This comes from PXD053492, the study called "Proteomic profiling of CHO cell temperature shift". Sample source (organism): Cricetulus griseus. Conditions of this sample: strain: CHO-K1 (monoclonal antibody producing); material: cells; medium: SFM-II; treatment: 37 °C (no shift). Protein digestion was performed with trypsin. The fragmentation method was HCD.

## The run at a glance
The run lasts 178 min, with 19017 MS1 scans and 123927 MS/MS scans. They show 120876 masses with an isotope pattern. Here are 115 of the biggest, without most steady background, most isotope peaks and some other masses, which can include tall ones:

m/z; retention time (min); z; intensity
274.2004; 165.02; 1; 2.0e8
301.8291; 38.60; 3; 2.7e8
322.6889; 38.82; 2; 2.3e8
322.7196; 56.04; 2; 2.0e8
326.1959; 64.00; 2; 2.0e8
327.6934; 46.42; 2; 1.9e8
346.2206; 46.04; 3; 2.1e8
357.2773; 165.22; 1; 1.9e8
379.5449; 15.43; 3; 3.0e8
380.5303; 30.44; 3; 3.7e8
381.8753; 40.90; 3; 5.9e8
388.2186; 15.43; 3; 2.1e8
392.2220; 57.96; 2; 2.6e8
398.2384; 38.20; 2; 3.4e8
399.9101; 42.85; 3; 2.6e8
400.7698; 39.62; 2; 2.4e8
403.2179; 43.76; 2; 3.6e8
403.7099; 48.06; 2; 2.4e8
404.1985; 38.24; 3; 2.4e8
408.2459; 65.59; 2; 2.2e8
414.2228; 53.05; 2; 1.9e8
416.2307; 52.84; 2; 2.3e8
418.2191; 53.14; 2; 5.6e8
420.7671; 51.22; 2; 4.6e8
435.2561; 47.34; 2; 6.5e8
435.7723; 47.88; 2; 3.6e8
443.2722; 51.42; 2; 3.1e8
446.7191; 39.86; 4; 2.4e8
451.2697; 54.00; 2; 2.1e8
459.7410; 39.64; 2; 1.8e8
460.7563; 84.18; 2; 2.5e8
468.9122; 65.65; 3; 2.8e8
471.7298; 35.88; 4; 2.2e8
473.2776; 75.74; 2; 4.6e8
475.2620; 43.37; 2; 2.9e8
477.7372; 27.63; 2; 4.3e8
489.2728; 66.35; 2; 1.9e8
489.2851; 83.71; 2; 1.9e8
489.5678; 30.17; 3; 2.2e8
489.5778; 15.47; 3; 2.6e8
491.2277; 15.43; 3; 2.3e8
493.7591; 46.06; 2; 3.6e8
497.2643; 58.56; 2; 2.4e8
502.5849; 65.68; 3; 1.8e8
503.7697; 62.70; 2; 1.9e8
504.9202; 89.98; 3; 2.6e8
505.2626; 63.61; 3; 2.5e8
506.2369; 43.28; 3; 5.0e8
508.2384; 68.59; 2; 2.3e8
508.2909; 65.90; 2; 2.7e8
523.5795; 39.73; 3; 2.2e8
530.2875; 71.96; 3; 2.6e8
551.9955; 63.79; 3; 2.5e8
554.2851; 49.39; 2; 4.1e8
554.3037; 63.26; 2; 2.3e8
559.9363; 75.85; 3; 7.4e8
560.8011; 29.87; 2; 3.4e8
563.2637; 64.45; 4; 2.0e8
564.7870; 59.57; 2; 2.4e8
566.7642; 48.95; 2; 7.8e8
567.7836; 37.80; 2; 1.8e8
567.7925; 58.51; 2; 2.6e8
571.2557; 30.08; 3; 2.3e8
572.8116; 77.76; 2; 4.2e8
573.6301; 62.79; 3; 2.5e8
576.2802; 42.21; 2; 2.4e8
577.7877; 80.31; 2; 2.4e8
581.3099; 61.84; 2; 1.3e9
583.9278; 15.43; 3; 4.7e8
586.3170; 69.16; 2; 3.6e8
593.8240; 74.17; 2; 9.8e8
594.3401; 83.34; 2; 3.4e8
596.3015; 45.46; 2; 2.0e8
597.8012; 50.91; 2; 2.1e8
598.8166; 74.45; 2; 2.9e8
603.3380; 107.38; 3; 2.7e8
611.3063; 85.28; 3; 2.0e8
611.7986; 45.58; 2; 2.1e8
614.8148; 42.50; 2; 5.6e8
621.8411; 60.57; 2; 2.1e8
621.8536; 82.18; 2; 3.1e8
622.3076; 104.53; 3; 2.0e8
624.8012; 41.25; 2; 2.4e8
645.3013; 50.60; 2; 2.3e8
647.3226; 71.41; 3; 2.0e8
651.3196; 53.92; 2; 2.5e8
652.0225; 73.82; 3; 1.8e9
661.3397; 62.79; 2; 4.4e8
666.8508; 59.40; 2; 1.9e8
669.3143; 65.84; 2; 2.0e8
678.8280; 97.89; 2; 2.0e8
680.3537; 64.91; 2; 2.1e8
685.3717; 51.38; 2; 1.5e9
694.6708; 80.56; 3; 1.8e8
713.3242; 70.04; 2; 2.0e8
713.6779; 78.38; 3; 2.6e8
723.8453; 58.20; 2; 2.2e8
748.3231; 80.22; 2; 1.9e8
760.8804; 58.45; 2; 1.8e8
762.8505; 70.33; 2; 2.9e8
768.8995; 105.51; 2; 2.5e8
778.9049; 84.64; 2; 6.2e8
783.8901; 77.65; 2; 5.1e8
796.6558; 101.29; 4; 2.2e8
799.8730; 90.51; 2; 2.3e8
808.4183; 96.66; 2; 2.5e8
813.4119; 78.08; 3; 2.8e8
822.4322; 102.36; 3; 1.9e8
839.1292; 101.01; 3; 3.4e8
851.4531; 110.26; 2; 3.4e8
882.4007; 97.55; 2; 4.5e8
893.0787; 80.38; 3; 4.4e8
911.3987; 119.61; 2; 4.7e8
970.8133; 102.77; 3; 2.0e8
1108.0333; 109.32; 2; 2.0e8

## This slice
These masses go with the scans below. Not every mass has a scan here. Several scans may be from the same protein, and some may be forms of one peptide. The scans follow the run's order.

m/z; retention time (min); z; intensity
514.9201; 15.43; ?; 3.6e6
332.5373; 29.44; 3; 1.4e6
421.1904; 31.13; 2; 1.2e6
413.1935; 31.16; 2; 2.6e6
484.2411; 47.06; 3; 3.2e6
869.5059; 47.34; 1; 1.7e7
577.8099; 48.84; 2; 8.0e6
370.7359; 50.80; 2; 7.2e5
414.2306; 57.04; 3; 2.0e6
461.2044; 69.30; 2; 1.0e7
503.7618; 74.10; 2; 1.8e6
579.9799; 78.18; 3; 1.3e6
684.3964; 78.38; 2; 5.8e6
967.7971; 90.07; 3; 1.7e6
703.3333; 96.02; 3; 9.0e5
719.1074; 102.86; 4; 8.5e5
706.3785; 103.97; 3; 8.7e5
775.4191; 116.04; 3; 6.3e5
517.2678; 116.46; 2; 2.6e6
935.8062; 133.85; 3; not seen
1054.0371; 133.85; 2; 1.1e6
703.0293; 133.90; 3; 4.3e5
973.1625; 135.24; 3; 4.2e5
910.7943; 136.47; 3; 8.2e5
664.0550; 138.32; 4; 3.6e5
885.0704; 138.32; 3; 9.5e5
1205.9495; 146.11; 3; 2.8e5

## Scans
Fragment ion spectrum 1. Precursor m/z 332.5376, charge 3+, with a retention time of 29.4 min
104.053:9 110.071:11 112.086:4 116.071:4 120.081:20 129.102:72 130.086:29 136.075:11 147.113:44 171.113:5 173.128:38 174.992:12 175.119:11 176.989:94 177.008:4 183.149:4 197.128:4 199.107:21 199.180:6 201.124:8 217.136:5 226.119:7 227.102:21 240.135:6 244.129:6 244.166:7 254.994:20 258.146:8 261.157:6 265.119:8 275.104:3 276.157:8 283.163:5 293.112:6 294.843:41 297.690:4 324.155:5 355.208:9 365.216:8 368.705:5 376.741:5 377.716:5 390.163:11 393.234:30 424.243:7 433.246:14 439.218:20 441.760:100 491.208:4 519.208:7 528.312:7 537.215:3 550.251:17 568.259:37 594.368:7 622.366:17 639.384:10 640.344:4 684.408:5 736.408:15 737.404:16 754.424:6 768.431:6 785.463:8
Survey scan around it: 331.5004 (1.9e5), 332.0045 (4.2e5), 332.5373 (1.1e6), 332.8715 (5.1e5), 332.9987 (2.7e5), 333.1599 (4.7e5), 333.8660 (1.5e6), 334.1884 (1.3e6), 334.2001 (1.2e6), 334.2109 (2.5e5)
Proposed peptides:
- LPTRPGLNK - confident
Source protein: Histone deacetylase complex subunit SAP30 (Sap30, G3HKY1)
Ion assignments: y1 147.113, y2 261.157, y5 528.312, y6 684.408, y7 785.463, y7++ 393.234, y8++ 441.760, y8+++ 294.843, b6 622.366, y1-H2O 129.102, y1-NH3 130.086, y2-NH3 244.129, y7-NH3 768.431, y8-NH3++ 433.246, a2 183.149, a6 594.368, int. PTR 355.208, imm(R-NH3) 112.086

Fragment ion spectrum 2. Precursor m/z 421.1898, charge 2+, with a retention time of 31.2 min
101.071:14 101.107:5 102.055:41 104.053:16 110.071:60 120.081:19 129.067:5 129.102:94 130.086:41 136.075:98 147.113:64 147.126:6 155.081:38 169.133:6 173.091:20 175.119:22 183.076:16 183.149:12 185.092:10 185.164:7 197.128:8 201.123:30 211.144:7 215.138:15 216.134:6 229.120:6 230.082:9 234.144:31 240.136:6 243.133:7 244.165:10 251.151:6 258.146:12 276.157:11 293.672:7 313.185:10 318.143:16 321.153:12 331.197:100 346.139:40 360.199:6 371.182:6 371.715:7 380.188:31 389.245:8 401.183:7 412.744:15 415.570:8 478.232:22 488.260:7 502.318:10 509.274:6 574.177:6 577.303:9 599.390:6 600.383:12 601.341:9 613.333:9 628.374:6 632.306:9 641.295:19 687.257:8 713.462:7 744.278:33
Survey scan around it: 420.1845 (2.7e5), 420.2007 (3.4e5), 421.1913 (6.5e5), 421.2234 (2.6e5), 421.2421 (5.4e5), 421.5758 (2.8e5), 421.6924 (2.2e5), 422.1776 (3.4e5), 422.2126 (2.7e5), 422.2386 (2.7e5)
Proposed peptides:
- EAYM[Oxidation]PSK - confident
Source protein: Coronin (Coro1b, G3I3Z5)
Ion assignments: y1 147.113, y2 234.144, y3 331.197, y4 478.232, y5 641.295, y5++ 321.153, y1-H2O 129.102, y1-NH3 130.086, y2-H2O 216.134, y3-H2O 313.185, b2-H2O 183.076, b3-H2O 346.139, a1 102.055, a2 173.091, int. PS 185.092, imm(K) 101.107, imm(M) 104.053, imm(Y) 136.075

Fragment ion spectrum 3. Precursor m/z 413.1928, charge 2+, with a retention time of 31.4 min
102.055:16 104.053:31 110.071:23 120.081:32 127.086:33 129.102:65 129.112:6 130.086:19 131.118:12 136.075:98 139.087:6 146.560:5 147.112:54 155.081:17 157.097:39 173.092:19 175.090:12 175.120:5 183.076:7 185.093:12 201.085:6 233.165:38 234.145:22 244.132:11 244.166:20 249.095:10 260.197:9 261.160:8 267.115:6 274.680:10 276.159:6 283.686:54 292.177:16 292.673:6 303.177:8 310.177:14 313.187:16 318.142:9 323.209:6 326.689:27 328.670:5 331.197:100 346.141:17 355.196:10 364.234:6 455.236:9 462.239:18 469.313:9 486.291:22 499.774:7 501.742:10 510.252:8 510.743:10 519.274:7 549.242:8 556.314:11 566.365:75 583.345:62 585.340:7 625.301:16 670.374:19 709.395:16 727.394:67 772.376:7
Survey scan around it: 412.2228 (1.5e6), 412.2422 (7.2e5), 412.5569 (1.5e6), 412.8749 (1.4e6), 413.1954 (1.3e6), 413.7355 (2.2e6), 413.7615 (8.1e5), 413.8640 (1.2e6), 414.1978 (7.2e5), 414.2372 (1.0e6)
Compared with scan 2, this peptide measures about 15.99 Da lighter. Shared peaks include that scan's y1, y2 and y3. Shifted by that mass: scan 2's y4 to 462.239, y5 to 625.301.
Proposed peptides:
- EAYMPSK - confident
Source protein: Coronin (Coro1b, G3I3Z5)
Ion assignments: y1 147.112, y2 234.145, y3 331.197, y4 462.239, y5 625.301, b2 201.085, y1-H2O 129.102, y1-NH3 130.086, y3-H2O 313.187, b2-H2O 183.076, b3-H2O 346.141, a1 102.055, a2 173.092, imm(M) 104.053, imm(Y) 136.075
Probably mixed in: VGSPPLEK/2 at m/z 413.73, with b2 157.097, y4 486.291, y5 583.345, y6 670.374, y7 727.394

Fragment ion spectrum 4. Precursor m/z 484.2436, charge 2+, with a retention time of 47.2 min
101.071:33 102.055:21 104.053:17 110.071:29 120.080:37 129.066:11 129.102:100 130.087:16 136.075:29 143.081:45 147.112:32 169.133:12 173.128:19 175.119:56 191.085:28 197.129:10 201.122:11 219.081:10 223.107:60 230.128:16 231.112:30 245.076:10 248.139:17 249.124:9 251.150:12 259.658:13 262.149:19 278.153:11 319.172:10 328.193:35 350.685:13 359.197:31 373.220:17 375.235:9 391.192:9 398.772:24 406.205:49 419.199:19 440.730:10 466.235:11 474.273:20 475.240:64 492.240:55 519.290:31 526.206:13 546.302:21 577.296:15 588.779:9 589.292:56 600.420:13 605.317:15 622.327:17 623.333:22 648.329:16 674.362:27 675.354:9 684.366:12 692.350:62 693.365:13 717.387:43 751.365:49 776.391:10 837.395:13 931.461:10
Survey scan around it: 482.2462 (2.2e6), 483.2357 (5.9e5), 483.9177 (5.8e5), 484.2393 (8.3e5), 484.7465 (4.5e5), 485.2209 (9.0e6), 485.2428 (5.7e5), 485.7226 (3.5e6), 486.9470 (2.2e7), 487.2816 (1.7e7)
Proposed peptides:
- QFSITESR - confident
Source protein: Succinate dehydrogenase assembly factor 3 (Sdhaf3, A0A8C2LYZ5)
Ion assignments: y1 175.119, y2 262.149, y3 391.192, y4 492.240, y5 605.317, y6 692.350, b5 577.296, a1 101.071, a2 248.139, precursor-H2O++ 475.240, imm(E) 102.055, imm(F) 120.080

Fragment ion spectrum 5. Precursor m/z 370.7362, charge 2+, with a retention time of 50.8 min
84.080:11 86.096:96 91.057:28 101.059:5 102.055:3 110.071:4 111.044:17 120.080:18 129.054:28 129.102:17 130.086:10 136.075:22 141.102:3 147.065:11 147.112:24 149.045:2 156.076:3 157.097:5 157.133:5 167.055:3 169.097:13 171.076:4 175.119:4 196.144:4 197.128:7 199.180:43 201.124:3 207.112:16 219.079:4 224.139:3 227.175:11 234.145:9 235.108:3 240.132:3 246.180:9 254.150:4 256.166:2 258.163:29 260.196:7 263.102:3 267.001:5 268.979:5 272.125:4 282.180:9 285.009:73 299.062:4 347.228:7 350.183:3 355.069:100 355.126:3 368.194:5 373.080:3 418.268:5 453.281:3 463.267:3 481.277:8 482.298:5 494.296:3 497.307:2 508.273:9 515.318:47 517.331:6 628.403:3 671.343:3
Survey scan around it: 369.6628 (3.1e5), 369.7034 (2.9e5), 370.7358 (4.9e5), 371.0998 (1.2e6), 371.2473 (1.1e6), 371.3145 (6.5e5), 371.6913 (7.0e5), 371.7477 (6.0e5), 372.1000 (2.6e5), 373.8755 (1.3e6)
Proposed peptides: no peptide assigned

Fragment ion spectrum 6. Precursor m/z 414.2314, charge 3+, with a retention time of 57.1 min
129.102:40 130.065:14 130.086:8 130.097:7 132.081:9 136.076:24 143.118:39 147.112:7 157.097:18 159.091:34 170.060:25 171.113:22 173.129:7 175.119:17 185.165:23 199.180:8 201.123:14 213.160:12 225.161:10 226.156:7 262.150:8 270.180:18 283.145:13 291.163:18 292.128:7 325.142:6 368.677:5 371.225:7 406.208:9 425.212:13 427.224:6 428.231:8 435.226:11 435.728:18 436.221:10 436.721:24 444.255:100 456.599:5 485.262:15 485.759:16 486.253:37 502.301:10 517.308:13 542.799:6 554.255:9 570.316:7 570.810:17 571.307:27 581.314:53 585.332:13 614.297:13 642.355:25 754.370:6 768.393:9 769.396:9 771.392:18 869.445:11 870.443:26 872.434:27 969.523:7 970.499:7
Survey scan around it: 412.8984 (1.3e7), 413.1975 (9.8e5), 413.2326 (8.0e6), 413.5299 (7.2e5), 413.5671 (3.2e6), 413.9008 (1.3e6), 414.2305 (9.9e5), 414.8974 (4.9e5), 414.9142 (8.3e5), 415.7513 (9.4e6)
Proposed peptides:
- VGIVTW[Trp->Kynurenin]HPTAR - probable
Source protein: Coronin (Coro1b, G3I3Z5)
Ion assignments: y1 175.119, y4 444.255, y5 581.314, y5++ 291.163, y6 771.392, y7 872.434, y7++ 436.721, y8++ 486.253, y9++ 542.799, y10++ 571.307, b2 157.097, b3 270.180, b6-H2O 642.355, a2 129.102, int. GI-CO 143.118, int. GI 171.113, int. VT-CO 173.129, int. IV-CO 185.165, int. VT 201.123, int. IV 213.160, int. TW[Trp->Kynurenin] 292.128, int. GIVT 371.225, imm(W) 159.091

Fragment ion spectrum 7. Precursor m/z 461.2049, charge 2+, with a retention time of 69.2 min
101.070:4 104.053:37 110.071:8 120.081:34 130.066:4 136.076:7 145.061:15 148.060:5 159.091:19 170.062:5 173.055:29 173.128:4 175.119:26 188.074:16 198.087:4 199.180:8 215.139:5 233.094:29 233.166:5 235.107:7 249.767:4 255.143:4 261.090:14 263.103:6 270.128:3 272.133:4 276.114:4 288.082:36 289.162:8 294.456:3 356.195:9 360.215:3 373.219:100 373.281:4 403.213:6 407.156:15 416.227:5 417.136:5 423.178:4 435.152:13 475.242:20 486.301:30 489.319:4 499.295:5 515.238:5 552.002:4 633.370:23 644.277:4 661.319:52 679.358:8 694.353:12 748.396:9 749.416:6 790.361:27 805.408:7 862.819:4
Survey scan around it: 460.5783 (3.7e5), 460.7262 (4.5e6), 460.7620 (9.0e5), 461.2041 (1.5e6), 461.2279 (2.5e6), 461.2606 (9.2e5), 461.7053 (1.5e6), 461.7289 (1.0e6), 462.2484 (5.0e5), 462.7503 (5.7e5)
Proposed peptides: none found

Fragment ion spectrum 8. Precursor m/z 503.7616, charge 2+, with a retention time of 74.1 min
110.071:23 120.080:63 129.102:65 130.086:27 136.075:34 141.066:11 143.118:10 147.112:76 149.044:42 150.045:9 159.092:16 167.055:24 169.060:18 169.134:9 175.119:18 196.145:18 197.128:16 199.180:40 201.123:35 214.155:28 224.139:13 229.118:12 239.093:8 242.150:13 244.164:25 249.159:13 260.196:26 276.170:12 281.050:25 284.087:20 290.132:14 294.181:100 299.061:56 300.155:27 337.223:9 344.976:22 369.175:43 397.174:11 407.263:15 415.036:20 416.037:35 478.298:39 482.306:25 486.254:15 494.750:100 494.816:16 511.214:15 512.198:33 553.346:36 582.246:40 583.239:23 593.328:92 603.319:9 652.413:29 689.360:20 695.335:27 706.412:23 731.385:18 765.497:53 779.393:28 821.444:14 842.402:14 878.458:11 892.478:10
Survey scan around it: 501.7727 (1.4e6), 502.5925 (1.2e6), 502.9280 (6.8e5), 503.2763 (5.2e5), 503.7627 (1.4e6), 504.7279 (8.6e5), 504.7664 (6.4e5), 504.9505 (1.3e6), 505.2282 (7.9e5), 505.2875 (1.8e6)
Proposed peptides:
- QGDIDAIFK - confident
Source protein: Eukaryotic translation initiation factor 4H (Eif4h, A0A8C2QC29)
Ion assignments: y1 147.112, y2 294.181, y3 407.263, y4 478.298, y5 593.328, y6 706.412, y7 821.444, y8 878.458, y1-H2O 129.102, y1-NH3 130.086, y2-H2O 276.170, b2-NH3 169.060, b3-NH3 284.087, b4-NH3 397.174, b5-H2O 511.214, b5-NH3 512.198, b6-H2O 582.246, b6-NH3 583.239, b7-H2O 695.335, b8-H2O 842.402, int. DI-CO 201.123, int. DI 229.118, int. IDA 300.155, imm(F) 120.080

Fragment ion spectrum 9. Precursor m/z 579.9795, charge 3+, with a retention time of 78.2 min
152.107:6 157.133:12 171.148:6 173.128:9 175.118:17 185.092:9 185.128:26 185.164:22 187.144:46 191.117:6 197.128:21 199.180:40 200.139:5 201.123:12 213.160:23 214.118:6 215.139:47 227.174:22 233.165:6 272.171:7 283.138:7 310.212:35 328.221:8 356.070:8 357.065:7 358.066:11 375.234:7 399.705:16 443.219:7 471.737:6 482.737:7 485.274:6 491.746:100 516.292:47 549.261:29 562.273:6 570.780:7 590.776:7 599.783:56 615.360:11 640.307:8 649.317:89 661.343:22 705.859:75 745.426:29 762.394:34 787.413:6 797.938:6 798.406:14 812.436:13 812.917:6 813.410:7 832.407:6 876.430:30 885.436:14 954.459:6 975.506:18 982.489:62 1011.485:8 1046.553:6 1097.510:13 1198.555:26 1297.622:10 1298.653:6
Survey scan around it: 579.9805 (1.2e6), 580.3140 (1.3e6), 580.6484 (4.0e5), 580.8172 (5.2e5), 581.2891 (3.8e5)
Proposed peptides:
- LTIIVTDPSHC[Carbamidomethyl]NVLR - confident
Source protein: Ribonuclease P protein subunit p30 (Rpp30, G3H3V1)
Ion assignments: y1 175.118, y5 661.343, y6 798.406, y6++ 399.705, y7 885.436, y7++ 443.219, y8 982.489, y8++ 491.746, y9 1097.510, y9++ 549.261, y10 1198.555, y10++ 599.783, y11 1297.622, y11++ 649.317, y12++ 705.859, y13++ 762.394, y14++ 812.917, b2 215.139, b3 328.221, y8-H2O++ 482.737, y10-H2O++ 590.776, y11-H2O++ 640.307, b2-H2O 197.128, b3-H2O 310.212, a2 187.144, int. VT-CO 173.128, int. PS 185.092, int. IV-CO 185.164, int. II-CO 199.180, int. VT 201.123, int. IV 213.160, int. NV 214.118, int. II 227.174

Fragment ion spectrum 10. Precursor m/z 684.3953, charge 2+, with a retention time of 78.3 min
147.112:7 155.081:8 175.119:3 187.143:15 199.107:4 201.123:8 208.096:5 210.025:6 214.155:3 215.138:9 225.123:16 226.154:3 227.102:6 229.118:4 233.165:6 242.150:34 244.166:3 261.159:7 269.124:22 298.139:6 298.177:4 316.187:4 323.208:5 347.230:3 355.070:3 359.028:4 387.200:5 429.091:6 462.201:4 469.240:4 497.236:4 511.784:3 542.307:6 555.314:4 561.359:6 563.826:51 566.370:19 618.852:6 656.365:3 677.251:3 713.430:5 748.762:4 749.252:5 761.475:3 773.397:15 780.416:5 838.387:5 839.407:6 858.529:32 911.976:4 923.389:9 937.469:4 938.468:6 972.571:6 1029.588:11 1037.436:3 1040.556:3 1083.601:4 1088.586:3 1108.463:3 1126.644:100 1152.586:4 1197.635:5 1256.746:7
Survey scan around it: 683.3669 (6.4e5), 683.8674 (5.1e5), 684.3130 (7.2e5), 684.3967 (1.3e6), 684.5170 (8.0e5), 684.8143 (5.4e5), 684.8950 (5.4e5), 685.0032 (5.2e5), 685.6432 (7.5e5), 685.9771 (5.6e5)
Proposed peptides:
- IQPGNPSLTLSLK - confident
Source protein: AP complex subunit beta (Ap1b1, A0A8C2MXD4)
Ion assignments: y1 147.112, y3 347.230, y5 561.359, y7 761.475, y8 858.529, y9 972.571, y10 1029.588, y11 1126.644, y11++ 563.826, b2 242.150, y11-NH3++ 555.314, y12-H2O++ 618.852, b2-NH3 225.123, a2 214.155, int. PG 155.081, int. LT-CO 187.143, int. SL 201.123, int. LT 215.138, int. PGN 269.124, int. PSL 298.177

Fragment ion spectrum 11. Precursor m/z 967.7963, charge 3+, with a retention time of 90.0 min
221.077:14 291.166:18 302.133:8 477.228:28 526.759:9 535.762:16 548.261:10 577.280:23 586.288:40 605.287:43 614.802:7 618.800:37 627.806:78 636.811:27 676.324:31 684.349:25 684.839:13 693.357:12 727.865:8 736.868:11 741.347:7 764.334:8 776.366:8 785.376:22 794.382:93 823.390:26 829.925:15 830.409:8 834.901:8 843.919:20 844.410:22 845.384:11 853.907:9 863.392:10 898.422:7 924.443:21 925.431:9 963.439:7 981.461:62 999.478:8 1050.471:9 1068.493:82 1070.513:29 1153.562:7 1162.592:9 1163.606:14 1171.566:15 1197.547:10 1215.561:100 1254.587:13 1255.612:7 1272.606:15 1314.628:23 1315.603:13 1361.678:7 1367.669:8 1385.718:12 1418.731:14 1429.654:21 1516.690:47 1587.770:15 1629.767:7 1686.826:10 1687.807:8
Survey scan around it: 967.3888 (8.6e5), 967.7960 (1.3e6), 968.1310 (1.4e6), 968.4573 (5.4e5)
Proposed peptides:
- PASSSRPGASTATTISDVFSGTFAGAGESGK - confident
Source protein: Coronin (Coro1b, G3I3Z5)
Ion assignments: y3 291.166, y5 477.228, y6 548.261, y7 605.287, y8 676.324, y9 823.390, y10 924.443, y11 981.461, y12 1068.493, y13 1215.561, y14 1314.628, y15 1429.654, y16 1516.690, y17 1629.767, b6 586.288, b11 999.478, b12 1070.513, b12++ 535.762, b13 1171.566, b14 1272.606, b14++ 636.811, b15++ 693.357, b16++ 736.868, b17 1587.770, b17++ 794.382, b18 1686.826, b18++ 843.919, y12-H2O 1050.471, y13-H2O 1197.547, b12-H2O++ 526.759, b13-H2O 1153.562, b13-H2O++ 577.280, b14-H2O++ 627.806, b15-H2O++ 684.349, b15-NH3++ 684.839, b16-H2O++ 727.865, b17-H2O++ 785.376, b18-H2O++ 834.901, int. SDV 302.133

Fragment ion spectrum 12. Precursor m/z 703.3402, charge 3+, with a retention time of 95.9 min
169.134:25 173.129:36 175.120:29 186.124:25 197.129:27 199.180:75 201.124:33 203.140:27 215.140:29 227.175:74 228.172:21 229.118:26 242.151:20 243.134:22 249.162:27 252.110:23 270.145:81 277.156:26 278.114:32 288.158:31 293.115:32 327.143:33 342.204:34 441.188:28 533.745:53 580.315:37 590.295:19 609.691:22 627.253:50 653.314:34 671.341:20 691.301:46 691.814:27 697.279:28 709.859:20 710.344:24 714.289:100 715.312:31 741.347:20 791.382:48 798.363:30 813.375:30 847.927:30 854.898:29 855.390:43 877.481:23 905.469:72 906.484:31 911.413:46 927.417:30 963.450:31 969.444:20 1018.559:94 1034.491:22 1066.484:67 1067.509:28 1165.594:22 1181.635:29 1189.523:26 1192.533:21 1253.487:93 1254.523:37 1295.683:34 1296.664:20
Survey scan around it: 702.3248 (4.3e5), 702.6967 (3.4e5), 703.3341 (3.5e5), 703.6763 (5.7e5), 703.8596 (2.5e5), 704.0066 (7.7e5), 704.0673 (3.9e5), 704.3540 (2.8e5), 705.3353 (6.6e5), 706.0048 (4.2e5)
Proposed peptides:
- LDTLHPDLIYNVSWNHNG - confident
Source protein: Coronin (Coro1b, G3I3Z5)
Ion assignments: y3 327.143, y4 441.188, y5 627.253, y6 714.289, y7 813.375, y8 927.417, b2 229.118, b5 580.315, b8 905.469, b9 1018.559, b10 1181.635, b11 1295.683, y6-NH3 697.279, a2 201.124, a8 877.481, int. DLI 342.204

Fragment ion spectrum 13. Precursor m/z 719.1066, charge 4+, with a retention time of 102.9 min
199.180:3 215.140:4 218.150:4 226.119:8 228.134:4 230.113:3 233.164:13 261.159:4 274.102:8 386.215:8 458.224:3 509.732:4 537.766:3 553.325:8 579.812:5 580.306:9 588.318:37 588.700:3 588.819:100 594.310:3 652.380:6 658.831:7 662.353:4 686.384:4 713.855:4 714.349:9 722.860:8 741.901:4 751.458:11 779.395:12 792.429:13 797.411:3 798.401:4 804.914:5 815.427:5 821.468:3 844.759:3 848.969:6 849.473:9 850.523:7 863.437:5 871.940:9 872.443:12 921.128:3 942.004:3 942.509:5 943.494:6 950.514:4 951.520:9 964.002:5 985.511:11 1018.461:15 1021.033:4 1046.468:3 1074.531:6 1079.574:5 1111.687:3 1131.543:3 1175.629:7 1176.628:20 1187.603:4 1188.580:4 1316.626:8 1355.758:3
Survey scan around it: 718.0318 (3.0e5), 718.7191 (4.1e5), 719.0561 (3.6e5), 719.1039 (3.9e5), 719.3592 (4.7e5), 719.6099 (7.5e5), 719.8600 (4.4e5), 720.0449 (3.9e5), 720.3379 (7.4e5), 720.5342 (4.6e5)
Proposed peptides:
- LNDFRDEQIGQLQELMQEATKPNR - confident
Source protein: Succinate dehydrogenase assembly factor 3 (Sdhaf3, A0A8C2LYZ5)
Ion assignments: y3 386.215, y6 686.384, y7 815.427, y8 943.494, y9 1074.531, y9++ 537.766, y10 1187.603, y10++ 594.310, y11++ 658.831, y12++ 722.860, y15++ 871.940, b2 228.134, b8 1018.461, b8++ 509.732, b9 1131.543, b10 1188.580, b11 1316.626, b13++ 779.395, y7-H2O 797.411, y7-NH3 798.401, y12-H2O++ 713.855, y12-NH3++ 714.349, y15-NH3++ 863.437, y15++ M+1 872.443

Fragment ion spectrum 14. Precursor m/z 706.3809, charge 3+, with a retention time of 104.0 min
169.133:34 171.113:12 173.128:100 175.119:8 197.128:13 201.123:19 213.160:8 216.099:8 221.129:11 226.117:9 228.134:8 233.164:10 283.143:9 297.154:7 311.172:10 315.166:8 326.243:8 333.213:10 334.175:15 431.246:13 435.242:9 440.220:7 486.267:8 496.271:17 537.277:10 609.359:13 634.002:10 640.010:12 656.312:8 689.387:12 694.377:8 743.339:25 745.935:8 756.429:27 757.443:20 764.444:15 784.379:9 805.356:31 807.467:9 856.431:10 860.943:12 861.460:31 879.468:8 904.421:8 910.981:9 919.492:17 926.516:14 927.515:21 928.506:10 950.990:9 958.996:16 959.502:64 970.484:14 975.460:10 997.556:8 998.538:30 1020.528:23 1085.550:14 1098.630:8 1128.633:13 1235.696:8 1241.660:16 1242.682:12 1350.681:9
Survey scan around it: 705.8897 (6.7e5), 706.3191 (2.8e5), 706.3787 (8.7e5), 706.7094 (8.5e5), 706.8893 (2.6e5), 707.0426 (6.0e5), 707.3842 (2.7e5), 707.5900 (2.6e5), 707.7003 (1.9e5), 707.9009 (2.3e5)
Proposed peptides:
- SIPVNEKDTLTYFIYSVK - probable
Source protein: Histone deacetylase complex subunit SAP30 (Sap30, G3HKY1)
Ion assignments: y3 333.213, y4 496.271, y5 609.359, y6 756.429, y7 919.492, y14++ 860.943, y16++ 958.996, b2 201.123, a2 173.128, int. PVN 311.172

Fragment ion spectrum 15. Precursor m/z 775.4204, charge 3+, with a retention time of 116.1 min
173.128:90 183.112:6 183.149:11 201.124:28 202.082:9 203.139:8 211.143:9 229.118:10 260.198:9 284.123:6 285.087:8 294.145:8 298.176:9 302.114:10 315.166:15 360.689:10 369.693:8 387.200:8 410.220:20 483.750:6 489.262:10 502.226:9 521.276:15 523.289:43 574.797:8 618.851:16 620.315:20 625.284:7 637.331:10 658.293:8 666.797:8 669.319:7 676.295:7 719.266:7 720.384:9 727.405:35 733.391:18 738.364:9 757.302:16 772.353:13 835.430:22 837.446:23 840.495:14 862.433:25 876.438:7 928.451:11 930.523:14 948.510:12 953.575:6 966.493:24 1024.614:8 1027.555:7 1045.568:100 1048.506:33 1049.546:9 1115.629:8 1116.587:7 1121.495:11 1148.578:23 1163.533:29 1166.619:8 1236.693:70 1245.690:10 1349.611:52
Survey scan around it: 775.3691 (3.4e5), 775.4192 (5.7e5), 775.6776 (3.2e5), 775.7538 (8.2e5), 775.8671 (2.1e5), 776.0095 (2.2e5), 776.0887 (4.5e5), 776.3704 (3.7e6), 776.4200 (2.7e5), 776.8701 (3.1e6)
Proposed peptides:
- PLSPNQTVELSLPLNTVGSVMK - confident
Source protein: AP complex subunit beta (Ap1b1, A0A8C2MXD4)
Ion assignments: y5 521.276, y8 835.430, y9 948.510, y10 1045.568, y10++ 523.289, y12 1245.690, b2 211.143, b3 298.176, b6 637.331, b7 738.364, b8 837.446, b9 966.493, b11 1166.619, y9-H2O 930.523, y10-H2O 1027.555, b6-NH3 620.315, b11-H2O 1148.578, a2 183.149, int. NTV 315.166, int. PNQTVE 669.319

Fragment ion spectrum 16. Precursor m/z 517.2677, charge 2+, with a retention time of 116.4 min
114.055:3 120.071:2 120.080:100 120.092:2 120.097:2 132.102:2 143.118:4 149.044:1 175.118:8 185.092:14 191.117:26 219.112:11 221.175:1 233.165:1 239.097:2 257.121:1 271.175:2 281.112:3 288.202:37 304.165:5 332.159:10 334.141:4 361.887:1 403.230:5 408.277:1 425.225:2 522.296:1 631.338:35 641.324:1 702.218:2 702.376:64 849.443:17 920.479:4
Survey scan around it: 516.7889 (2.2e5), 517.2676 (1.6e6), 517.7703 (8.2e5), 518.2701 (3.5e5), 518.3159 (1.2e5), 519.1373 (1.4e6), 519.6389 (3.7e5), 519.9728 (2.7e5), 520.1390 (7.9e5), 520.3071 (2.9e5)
Proposed peptides:
- [Acetyl]-AAFADLDLR - confident
Source protein: Ribonuclease P protein subunit p30 (Rpp30, G3H3V1)
Ion assignments: y1 175.118, y2 288.202, y3 403.230, y5 631.338, y6 702.376, y7 849.443, y7++ 425.225, y8 920.479, b1 114.055, b2 185.092, b3 332.159, y2-NH3 271.175, a3 304.165, int. AF-CO 191.117, int. AF 219.112, int. FAD 334.141, imm(F) 120.080

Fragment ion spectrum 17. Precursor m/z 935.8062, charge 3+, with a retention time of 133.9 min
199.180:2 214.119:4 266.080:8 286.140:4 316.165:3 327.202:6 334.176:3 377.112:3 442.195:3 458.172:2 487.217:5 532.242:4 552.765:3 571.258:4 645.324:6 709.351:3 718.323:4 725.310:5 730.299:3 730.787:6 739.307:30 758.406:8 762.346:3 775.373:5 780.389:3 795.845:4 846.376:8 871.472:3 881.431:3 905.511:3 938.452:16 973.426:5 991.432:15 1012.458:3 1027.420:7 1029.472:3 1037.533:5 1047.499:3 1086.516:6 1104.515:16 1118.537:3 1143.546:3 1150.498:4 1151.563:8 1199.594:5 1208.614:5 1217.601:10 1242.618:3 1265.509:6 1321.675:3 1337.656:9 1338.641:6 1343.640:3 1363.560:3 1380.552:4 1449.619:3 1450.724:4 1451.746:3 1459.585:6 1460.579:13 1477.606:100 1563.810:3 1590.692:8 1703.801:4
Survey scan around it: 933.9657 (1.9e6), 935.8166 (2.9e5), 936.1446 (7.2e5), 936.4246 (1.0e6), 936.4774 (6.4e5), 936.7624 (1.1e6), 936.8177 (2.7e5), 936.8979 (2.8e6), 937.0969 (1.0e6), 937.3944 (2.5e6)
Proposed peptides:
- NVLLSAGC[Carbamidomethyl]DNVVLIWNVGTAEELYR - confident
Source protein: Coronin (Coro1b, G3I3Z5)
Ion assignments: y5 709.351, y6 780.389, y7 881.431, y8 938.452, y9 1037.533, y10 1151.563, y11 1337.656, y12 1450.724, y13 1563.810, b2 214.119, b3 327.202, b11 1143.546, b12 1242.618, b14-NH3 1451.746

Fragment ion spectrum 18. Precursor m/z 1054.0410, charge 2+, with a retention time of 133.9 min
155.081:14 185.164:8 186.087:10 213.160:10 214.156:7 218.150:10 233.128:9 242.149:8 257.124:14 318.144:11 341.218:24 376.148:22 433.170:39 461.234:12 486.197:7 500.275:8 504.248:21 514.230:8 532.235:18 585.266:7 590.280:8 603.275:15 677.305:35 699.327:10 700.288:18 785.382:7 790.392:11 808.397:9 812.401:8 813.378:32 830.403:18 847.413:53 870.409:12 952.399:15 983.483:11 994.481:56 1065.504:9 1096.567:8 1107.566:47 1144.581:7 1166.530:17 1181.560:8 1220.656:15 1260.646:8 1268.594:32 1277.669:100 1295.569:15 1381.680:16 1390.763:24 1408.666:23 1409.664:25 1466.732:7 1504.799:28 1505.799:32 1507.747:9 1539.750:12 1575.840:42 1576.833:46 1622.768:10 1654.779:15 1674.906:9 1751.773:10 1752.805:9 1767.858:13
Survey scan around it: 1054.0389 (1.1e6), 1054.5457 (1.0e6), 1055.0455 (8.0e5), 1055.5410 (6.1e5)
Proposed peptides:
- GPYDVANLGLLFGLSENEAK - confident
Source protein: Ribonuclease P protein subunit p30 (Rpp30, G3H3V1)
Ion assignments: y2 218.150, y4 461.234, y5 590.280, y6 677.305, y7 790.392, y8 847.413, y9 994.481, y10 1107.566, y11 1220.656, y12 1277.669, y13 1390.763, y14 1504.799, y15 1575.840, y16 1674.906, b2 155.081, b3 318.144, b4 433.170, b5 532.235, b6 603.275, b8 830.403, b12 1260.646, b5-H2O 514.230, b6-H2O 585.266, b7-NH3 700.288, b8-H2O 812.401, b8-NH3 813.378, b10-NH3 983.483, b11-NH3 1096.567, a5 504.248, int. AN 186.087, int. PYD 376.148, y14 M+1 1505.799, y15 M+1 1576.833

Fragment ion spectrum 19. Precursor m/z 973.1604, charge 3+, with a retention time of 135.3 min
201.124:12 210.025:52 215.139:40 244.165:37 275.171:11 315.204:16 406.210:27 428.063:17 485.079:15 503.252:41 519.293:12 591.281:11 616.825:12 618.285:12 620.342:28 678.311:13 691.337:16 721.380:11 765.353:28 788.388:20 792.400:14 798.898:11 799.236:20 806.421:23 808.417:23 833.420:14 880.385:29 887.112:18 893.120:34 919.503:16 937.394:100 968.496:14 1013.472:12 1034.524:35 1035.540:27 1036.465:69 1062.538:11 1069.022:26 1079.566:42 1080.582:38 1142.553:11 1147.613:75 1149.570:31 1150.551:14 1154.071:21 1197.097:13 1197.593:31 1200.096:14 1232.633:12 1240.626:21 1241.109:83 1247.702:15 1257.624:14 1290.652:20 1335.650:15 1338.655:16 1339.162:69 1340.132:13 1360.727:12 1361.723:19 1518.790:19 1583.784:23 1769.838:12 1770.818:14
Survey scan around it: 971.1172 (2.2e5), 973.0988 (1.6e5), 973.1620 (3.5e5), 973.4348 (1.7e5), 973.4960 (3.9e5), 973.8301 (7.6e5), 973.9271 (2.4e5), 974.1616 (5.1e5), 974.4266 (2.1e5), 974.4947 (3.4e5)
Proposed peptides:
- LGAPVSSGLSDLFDLTSGVGTLSGSYVAPK and a sodium ion in place of a proton (+21.982 Da), position not fixed by the fragments - possible
Source protein: AP complex subunit beta (Ap1b1, A0A8C2MXD4), if the peptide is right
Ion assignments: y2 244.165, y3 315.204, y7 721.380, y8 808.417, y11 1079.566, y24++ 1197.097, y25++ 1240.626, y27++ 1338.655, y11-NH3 1062.538, y16-H2O 1518.790, y24++ M+1 1197.593

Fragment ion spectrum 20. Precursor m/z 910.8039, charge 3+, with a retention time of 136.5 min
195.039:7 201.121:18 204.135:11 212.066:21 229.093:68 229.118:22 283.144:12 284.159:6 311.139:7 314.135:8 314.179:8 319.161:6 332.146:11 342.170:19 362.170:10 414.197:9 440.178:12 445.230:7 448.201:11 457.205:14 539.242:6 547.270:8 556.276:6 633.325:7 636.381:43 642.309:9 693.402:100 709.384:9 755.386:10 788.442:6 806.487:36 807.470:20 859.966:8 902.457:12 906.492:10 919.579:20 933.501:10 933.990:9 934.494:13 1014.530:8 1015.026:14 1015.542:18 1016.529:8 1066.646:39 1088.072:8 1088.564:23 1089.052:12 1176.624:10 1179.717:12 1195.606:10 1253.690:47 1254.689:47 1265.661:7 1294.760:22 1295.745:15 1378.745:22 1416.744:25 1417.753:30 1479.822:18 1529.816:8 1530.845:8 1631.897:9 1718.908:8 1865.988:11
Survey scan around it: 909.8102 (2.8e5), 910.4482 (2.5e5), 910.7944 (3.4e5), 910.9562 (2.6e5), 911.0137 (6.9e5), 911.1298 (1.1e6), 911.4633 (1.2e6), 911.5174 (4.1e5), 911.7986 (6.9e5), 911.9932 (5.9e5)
Proposed peptides:
- NNIDVFYFSTLYPLHVLFVEDGK - probable
Source protein: AP complex subunit beta (Ap1b1, A0A8C2MXD4)
Ion assignments: y2 204.135, y3 319.161, y4 448.201, y5 547.270, y8 906.492, y11 1253.690, y12 1416.744, y13 1529.816, y17++ 1014.530, y18++ 1088.072, b2 229.093, b4 457.205, b5 556.276, y8-NH3++ 445.230, b2-NH3 212.066, b4-NH3 440.178, b5-NH3 539.242, a3 314.179, int. DVF 362.170, y17++ M+1 1015.026, y11 M+1 1254.689, y12 M+1 1417.753
Probably mixed in: DLLGQDIFLIGPPGPLR/2 at m/z 911.01, with b2 229.118, y6 636.381, b6 642.309, y7 693.402, y8 806.487, b8 902.457, b9 1015.542, y10 1066.646, y11 1179.717, y14 1479.822

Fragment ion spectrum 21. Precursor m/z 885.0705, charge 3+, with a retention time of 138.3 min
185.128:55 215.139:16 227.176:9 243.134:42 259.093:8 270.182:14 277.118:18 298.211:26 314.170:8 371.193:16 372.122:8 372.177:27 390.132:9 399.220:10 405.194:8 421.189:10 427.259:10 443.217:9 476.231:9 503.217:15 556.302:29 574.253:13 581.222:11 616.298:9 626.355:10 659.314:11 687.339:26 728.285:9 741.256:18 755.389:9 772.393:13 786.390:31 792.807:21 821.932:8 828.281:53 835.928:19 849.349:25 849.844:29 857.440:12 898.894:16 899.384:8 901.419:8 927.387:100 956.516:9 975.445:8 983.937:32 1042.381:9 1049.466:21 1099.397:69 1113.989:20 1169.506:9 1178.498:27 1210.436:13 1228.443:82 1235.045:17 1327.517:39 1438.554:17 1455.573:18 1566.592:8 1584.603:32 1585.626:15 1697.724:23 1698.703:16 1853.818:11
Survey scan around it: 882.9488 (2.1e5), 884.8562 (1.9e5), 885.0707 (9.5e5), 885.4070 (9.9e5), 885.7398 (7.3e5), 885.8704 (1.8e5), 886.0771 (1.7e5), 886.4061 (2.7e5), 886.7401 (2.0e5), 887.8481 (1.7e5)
Proposed peptides:
- AIIEEMLGVLEQVEGDVSC[Carbamidomethyl]C[Carbamidomethyl]HQH - confident
Source protein: Pyroglutamyl-peptidase I (I79_005103, G3H4A3)
Ion assignments: y3 421.189, y4 581.222, y5 741.256, y6 828.281, y8 1042.381, y9 1099.397, y10 1228.443, y11 1327.517, y12 1455.573, y12++ 728.285, y13 1584.603, y13++ 792.807, y14 1697.724, y14++ 849.349, y15++ 898.894, y16 1853.818, y16++ 927.387, y17++ 983.937, y18++ 1049.466, y19++ 1113.989, y20++ 1178.498, y21++ 1235.045, b2 185.128, b3 298.211, b4 427.259, b5 556.302, b6 687.339, b8 857.440, b9 956.516, y10-H2O 1210.436, y12-NH3 1438.554, y13-H2O 1566.592, y17-NH3++ 975.445, y20-H2O++ 1169.506, int. IE-CO 215.139, int. II 227.176, int. IE 243.134, int. EE 259.093, int. LGV 270.182, int. LEQ 371.193, int. EEM-H2O 372.122, int. IEE 372.177, int. EEM 390.132, int. GVLE 399.220, int. IEEM 503.217, y14++ M+1 849.844

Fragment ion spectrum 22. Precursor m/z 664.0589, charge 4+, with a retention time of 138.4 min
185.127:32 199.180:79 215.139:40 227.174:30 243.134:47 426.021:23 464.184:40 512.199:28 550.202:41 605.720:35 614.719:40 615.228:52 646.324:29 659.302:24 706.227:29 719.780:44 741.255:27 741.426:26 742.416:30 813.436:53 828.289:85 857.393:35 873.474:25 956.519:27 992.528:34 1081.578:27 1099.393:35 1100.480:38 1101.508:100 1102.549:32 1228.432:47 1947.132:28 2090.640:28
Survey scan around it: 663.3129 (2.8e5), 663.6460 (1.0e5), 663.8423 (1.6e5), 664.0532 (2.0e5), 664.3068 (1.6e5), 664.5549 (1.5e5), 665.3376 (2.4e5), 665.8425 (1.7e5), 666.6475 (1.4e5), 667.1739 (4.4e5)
The same neutral mass as scan 21, in a different charge state and at about the same time. The peaks in common include that scan's b2, b9, y5, y6, y9 and y10.
Proposed peptides:
- AIIEEMLGVLEQVEGDVSC[Carbamidomethyl]C[Carbamidomethyl]HQH - probable
Source protein: Pyroglutamyl-peptidase I (I79_005103, G3H4A3)
Ion assignments: y5 741.255, y6 828.289, y7++ 464.184, y9 1099.393, y9++ 550.202, y10 1228.432, y10++ 614.719, b2 185.127, b9 956.519, y10-H2O++ 605.720, y12-NH3++ 719.780

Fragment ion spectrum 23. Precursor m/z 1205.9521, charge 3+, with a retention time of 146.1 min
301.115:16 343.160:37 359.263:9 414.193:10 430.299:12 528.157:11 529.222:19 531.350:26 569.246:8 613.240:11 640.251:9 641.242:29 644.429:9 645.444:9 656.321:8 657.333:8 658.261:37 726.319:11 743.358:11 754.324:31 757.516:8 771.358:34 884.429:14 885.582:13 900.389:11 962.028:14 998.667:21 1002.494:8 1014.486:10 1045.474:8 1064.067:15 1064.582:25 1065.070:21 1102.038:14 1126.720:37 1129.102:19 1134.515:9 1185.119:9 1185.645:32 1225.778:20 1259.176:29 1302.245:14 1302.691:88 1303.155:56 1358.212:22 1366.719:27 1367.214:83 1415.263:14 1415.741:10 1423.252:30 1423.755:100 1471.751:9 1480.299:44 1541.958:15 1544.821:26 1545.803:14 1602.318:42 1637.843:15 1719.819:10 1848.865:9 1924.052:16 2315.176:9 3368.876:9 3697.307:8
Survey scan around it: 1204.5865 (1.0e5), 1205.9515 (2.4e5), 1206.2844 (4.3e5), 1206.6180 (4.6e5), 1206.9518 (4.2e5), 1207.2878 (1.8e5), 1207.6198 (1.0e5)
Proposed peptides:
- IDNADELLESFLEGFHDESTQVQLQLLTAIVK - confident
Source protein: AP complex subunit beta (Ap1b1, A0A8C2MXD4)
Ion assignments: y3 359.263, y4 430.299, y5 531.350, y6 644.429, y7 757.516, y8 885.582, y9 998.667, y10 1126.720, y11 1225.778, y17++ 962.028, y19++ 1064.067, y21++ 1185.119, y24++ 1366.719, y25++ 1423.252, b3 343.160, b4 414.193, b5 529.222, b6 658.261, b7 771.358, b8 884.429, y24-NH3++ 1358.212, b6-H2O 640.251, b6-NH3 641.242, b7-NH3 754.324, a7 743.358, int. DNA 301.115, y24++ M+1 1367.214

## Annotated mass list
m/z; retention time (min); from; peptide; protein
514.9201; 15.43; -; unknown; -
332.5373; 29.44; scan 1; LPTRPGLNK; Sap30
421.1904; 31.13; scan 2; EAYM[Oxidation]PSK; Coro1b
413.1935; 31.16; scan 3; EAYMPSK; Coro1b
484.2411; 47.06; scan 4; QFSITESR; Sdhaf3
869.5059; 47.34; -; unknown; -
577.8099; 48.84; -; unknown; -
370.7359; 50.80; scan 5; unknown; -
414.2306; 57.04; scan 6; VGIVTW[Trp->Kynurenin]HPTAR; Coro1b
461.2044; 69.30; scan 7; unknown; -
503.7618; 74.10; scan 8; QGDIDAIFK; Eif4h
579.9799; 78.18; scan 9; LTIIVTDPSHC[Carbamidomethyl]NVLR; Rpp30
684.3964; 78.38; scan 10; IQPGNPSLTLSLK; Ap1b1
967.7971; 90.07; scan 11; PASSSRPGASTATTISDVFSGTFAGAGESGK; Coro1b
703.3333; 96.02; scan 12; LDTLHPDLIYNVSWNHNG; Coro1b
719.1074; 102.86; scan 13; LNDFRDEQIGQLQELMQEATKPNR; Sdhaf3
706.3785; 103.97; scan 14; SIPVNEKDTLTYFIYSVK; Sap30
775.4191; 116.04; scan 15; PLSPNQTVELSLPLNTVGSVMK; Ap1b1
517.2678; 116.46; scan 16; [Acetyl]-AAFADLDLR; Rpp30
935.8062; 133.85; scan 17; NVLLSAGC[Carbamidomethyl]DNVVLIWNVGTAEELYR; Coro1b
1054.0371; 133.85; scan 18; GPYDVANLGLLFGLSENEAK; Rpp30
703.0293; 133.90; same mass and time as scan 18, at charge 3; GPYDVANLGLLFGLSENEAK; Rpp30
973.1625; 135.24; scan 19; LGAPVSSGLSDLFDLTSGVGTLSGSYVAPK and a sodium ion in place of a proton (+21.982 Da), position not fixed by the fragments (only a guess); Ap1b1, if the peptide is right
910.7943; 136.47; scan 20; NNIDVFYFSTLYPLHVLFVEDGK; Ap1b1
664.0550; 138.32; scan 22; AIIEEMLGVLEQVEGDVSC[Carbamidomethyl]C[Carbamidomethyl]HQH; Pyroglutamyl-peptidase I (G3H4A3)
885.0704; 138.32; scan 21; AIIEEMLGVLEQVEGDVSC[Carbamidomethyl]C[Carbamidomethyl]HQH; Pyroglutamyl-peptidase I (G3H4A3)
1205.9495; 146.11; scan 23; IDNADELLESFLEGFHDESTQVQLQLLTAIVK; Ap1b1

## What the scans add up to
- Scans 1 and 14: 2 peptides of Histone deacetylase complex subunit SAP30 (Sap30, G3HKY1). These scans cover residues 167-175 and 188-205 of its 220 residues.
- Scans 2, 3, 6, 11, 12 and 17: 5 peptides of Coronin (Coro1b, G3I3Z5). These scans cover residues 135-188, 394-400 and 417-447 of its 484 residues.
- Scans 4 and 13: 2 peptides of Succinate dehydrogenase assembly factor 3 (Sdhaf3, A0A8C2LYZ5). These scans cover residues 90-121 of its 125 residues.
- Scans 9, 16 and 18: 3 peptides of Ribonuclease P protein subunit p30 (Rpp30, G3H3V1). These scans cover residues 2-10, 77-91 and 199-218 of its 268 residues.
- Scans 10, 15, 20 and 23: 4 peptides of AP complex subunit beta (Ap1b1, A0A8C2MXD4). These scans cover residues 459-490, 788-809, 822-844 and 918-930 of its 950 residues. Scan 19 may belong here too.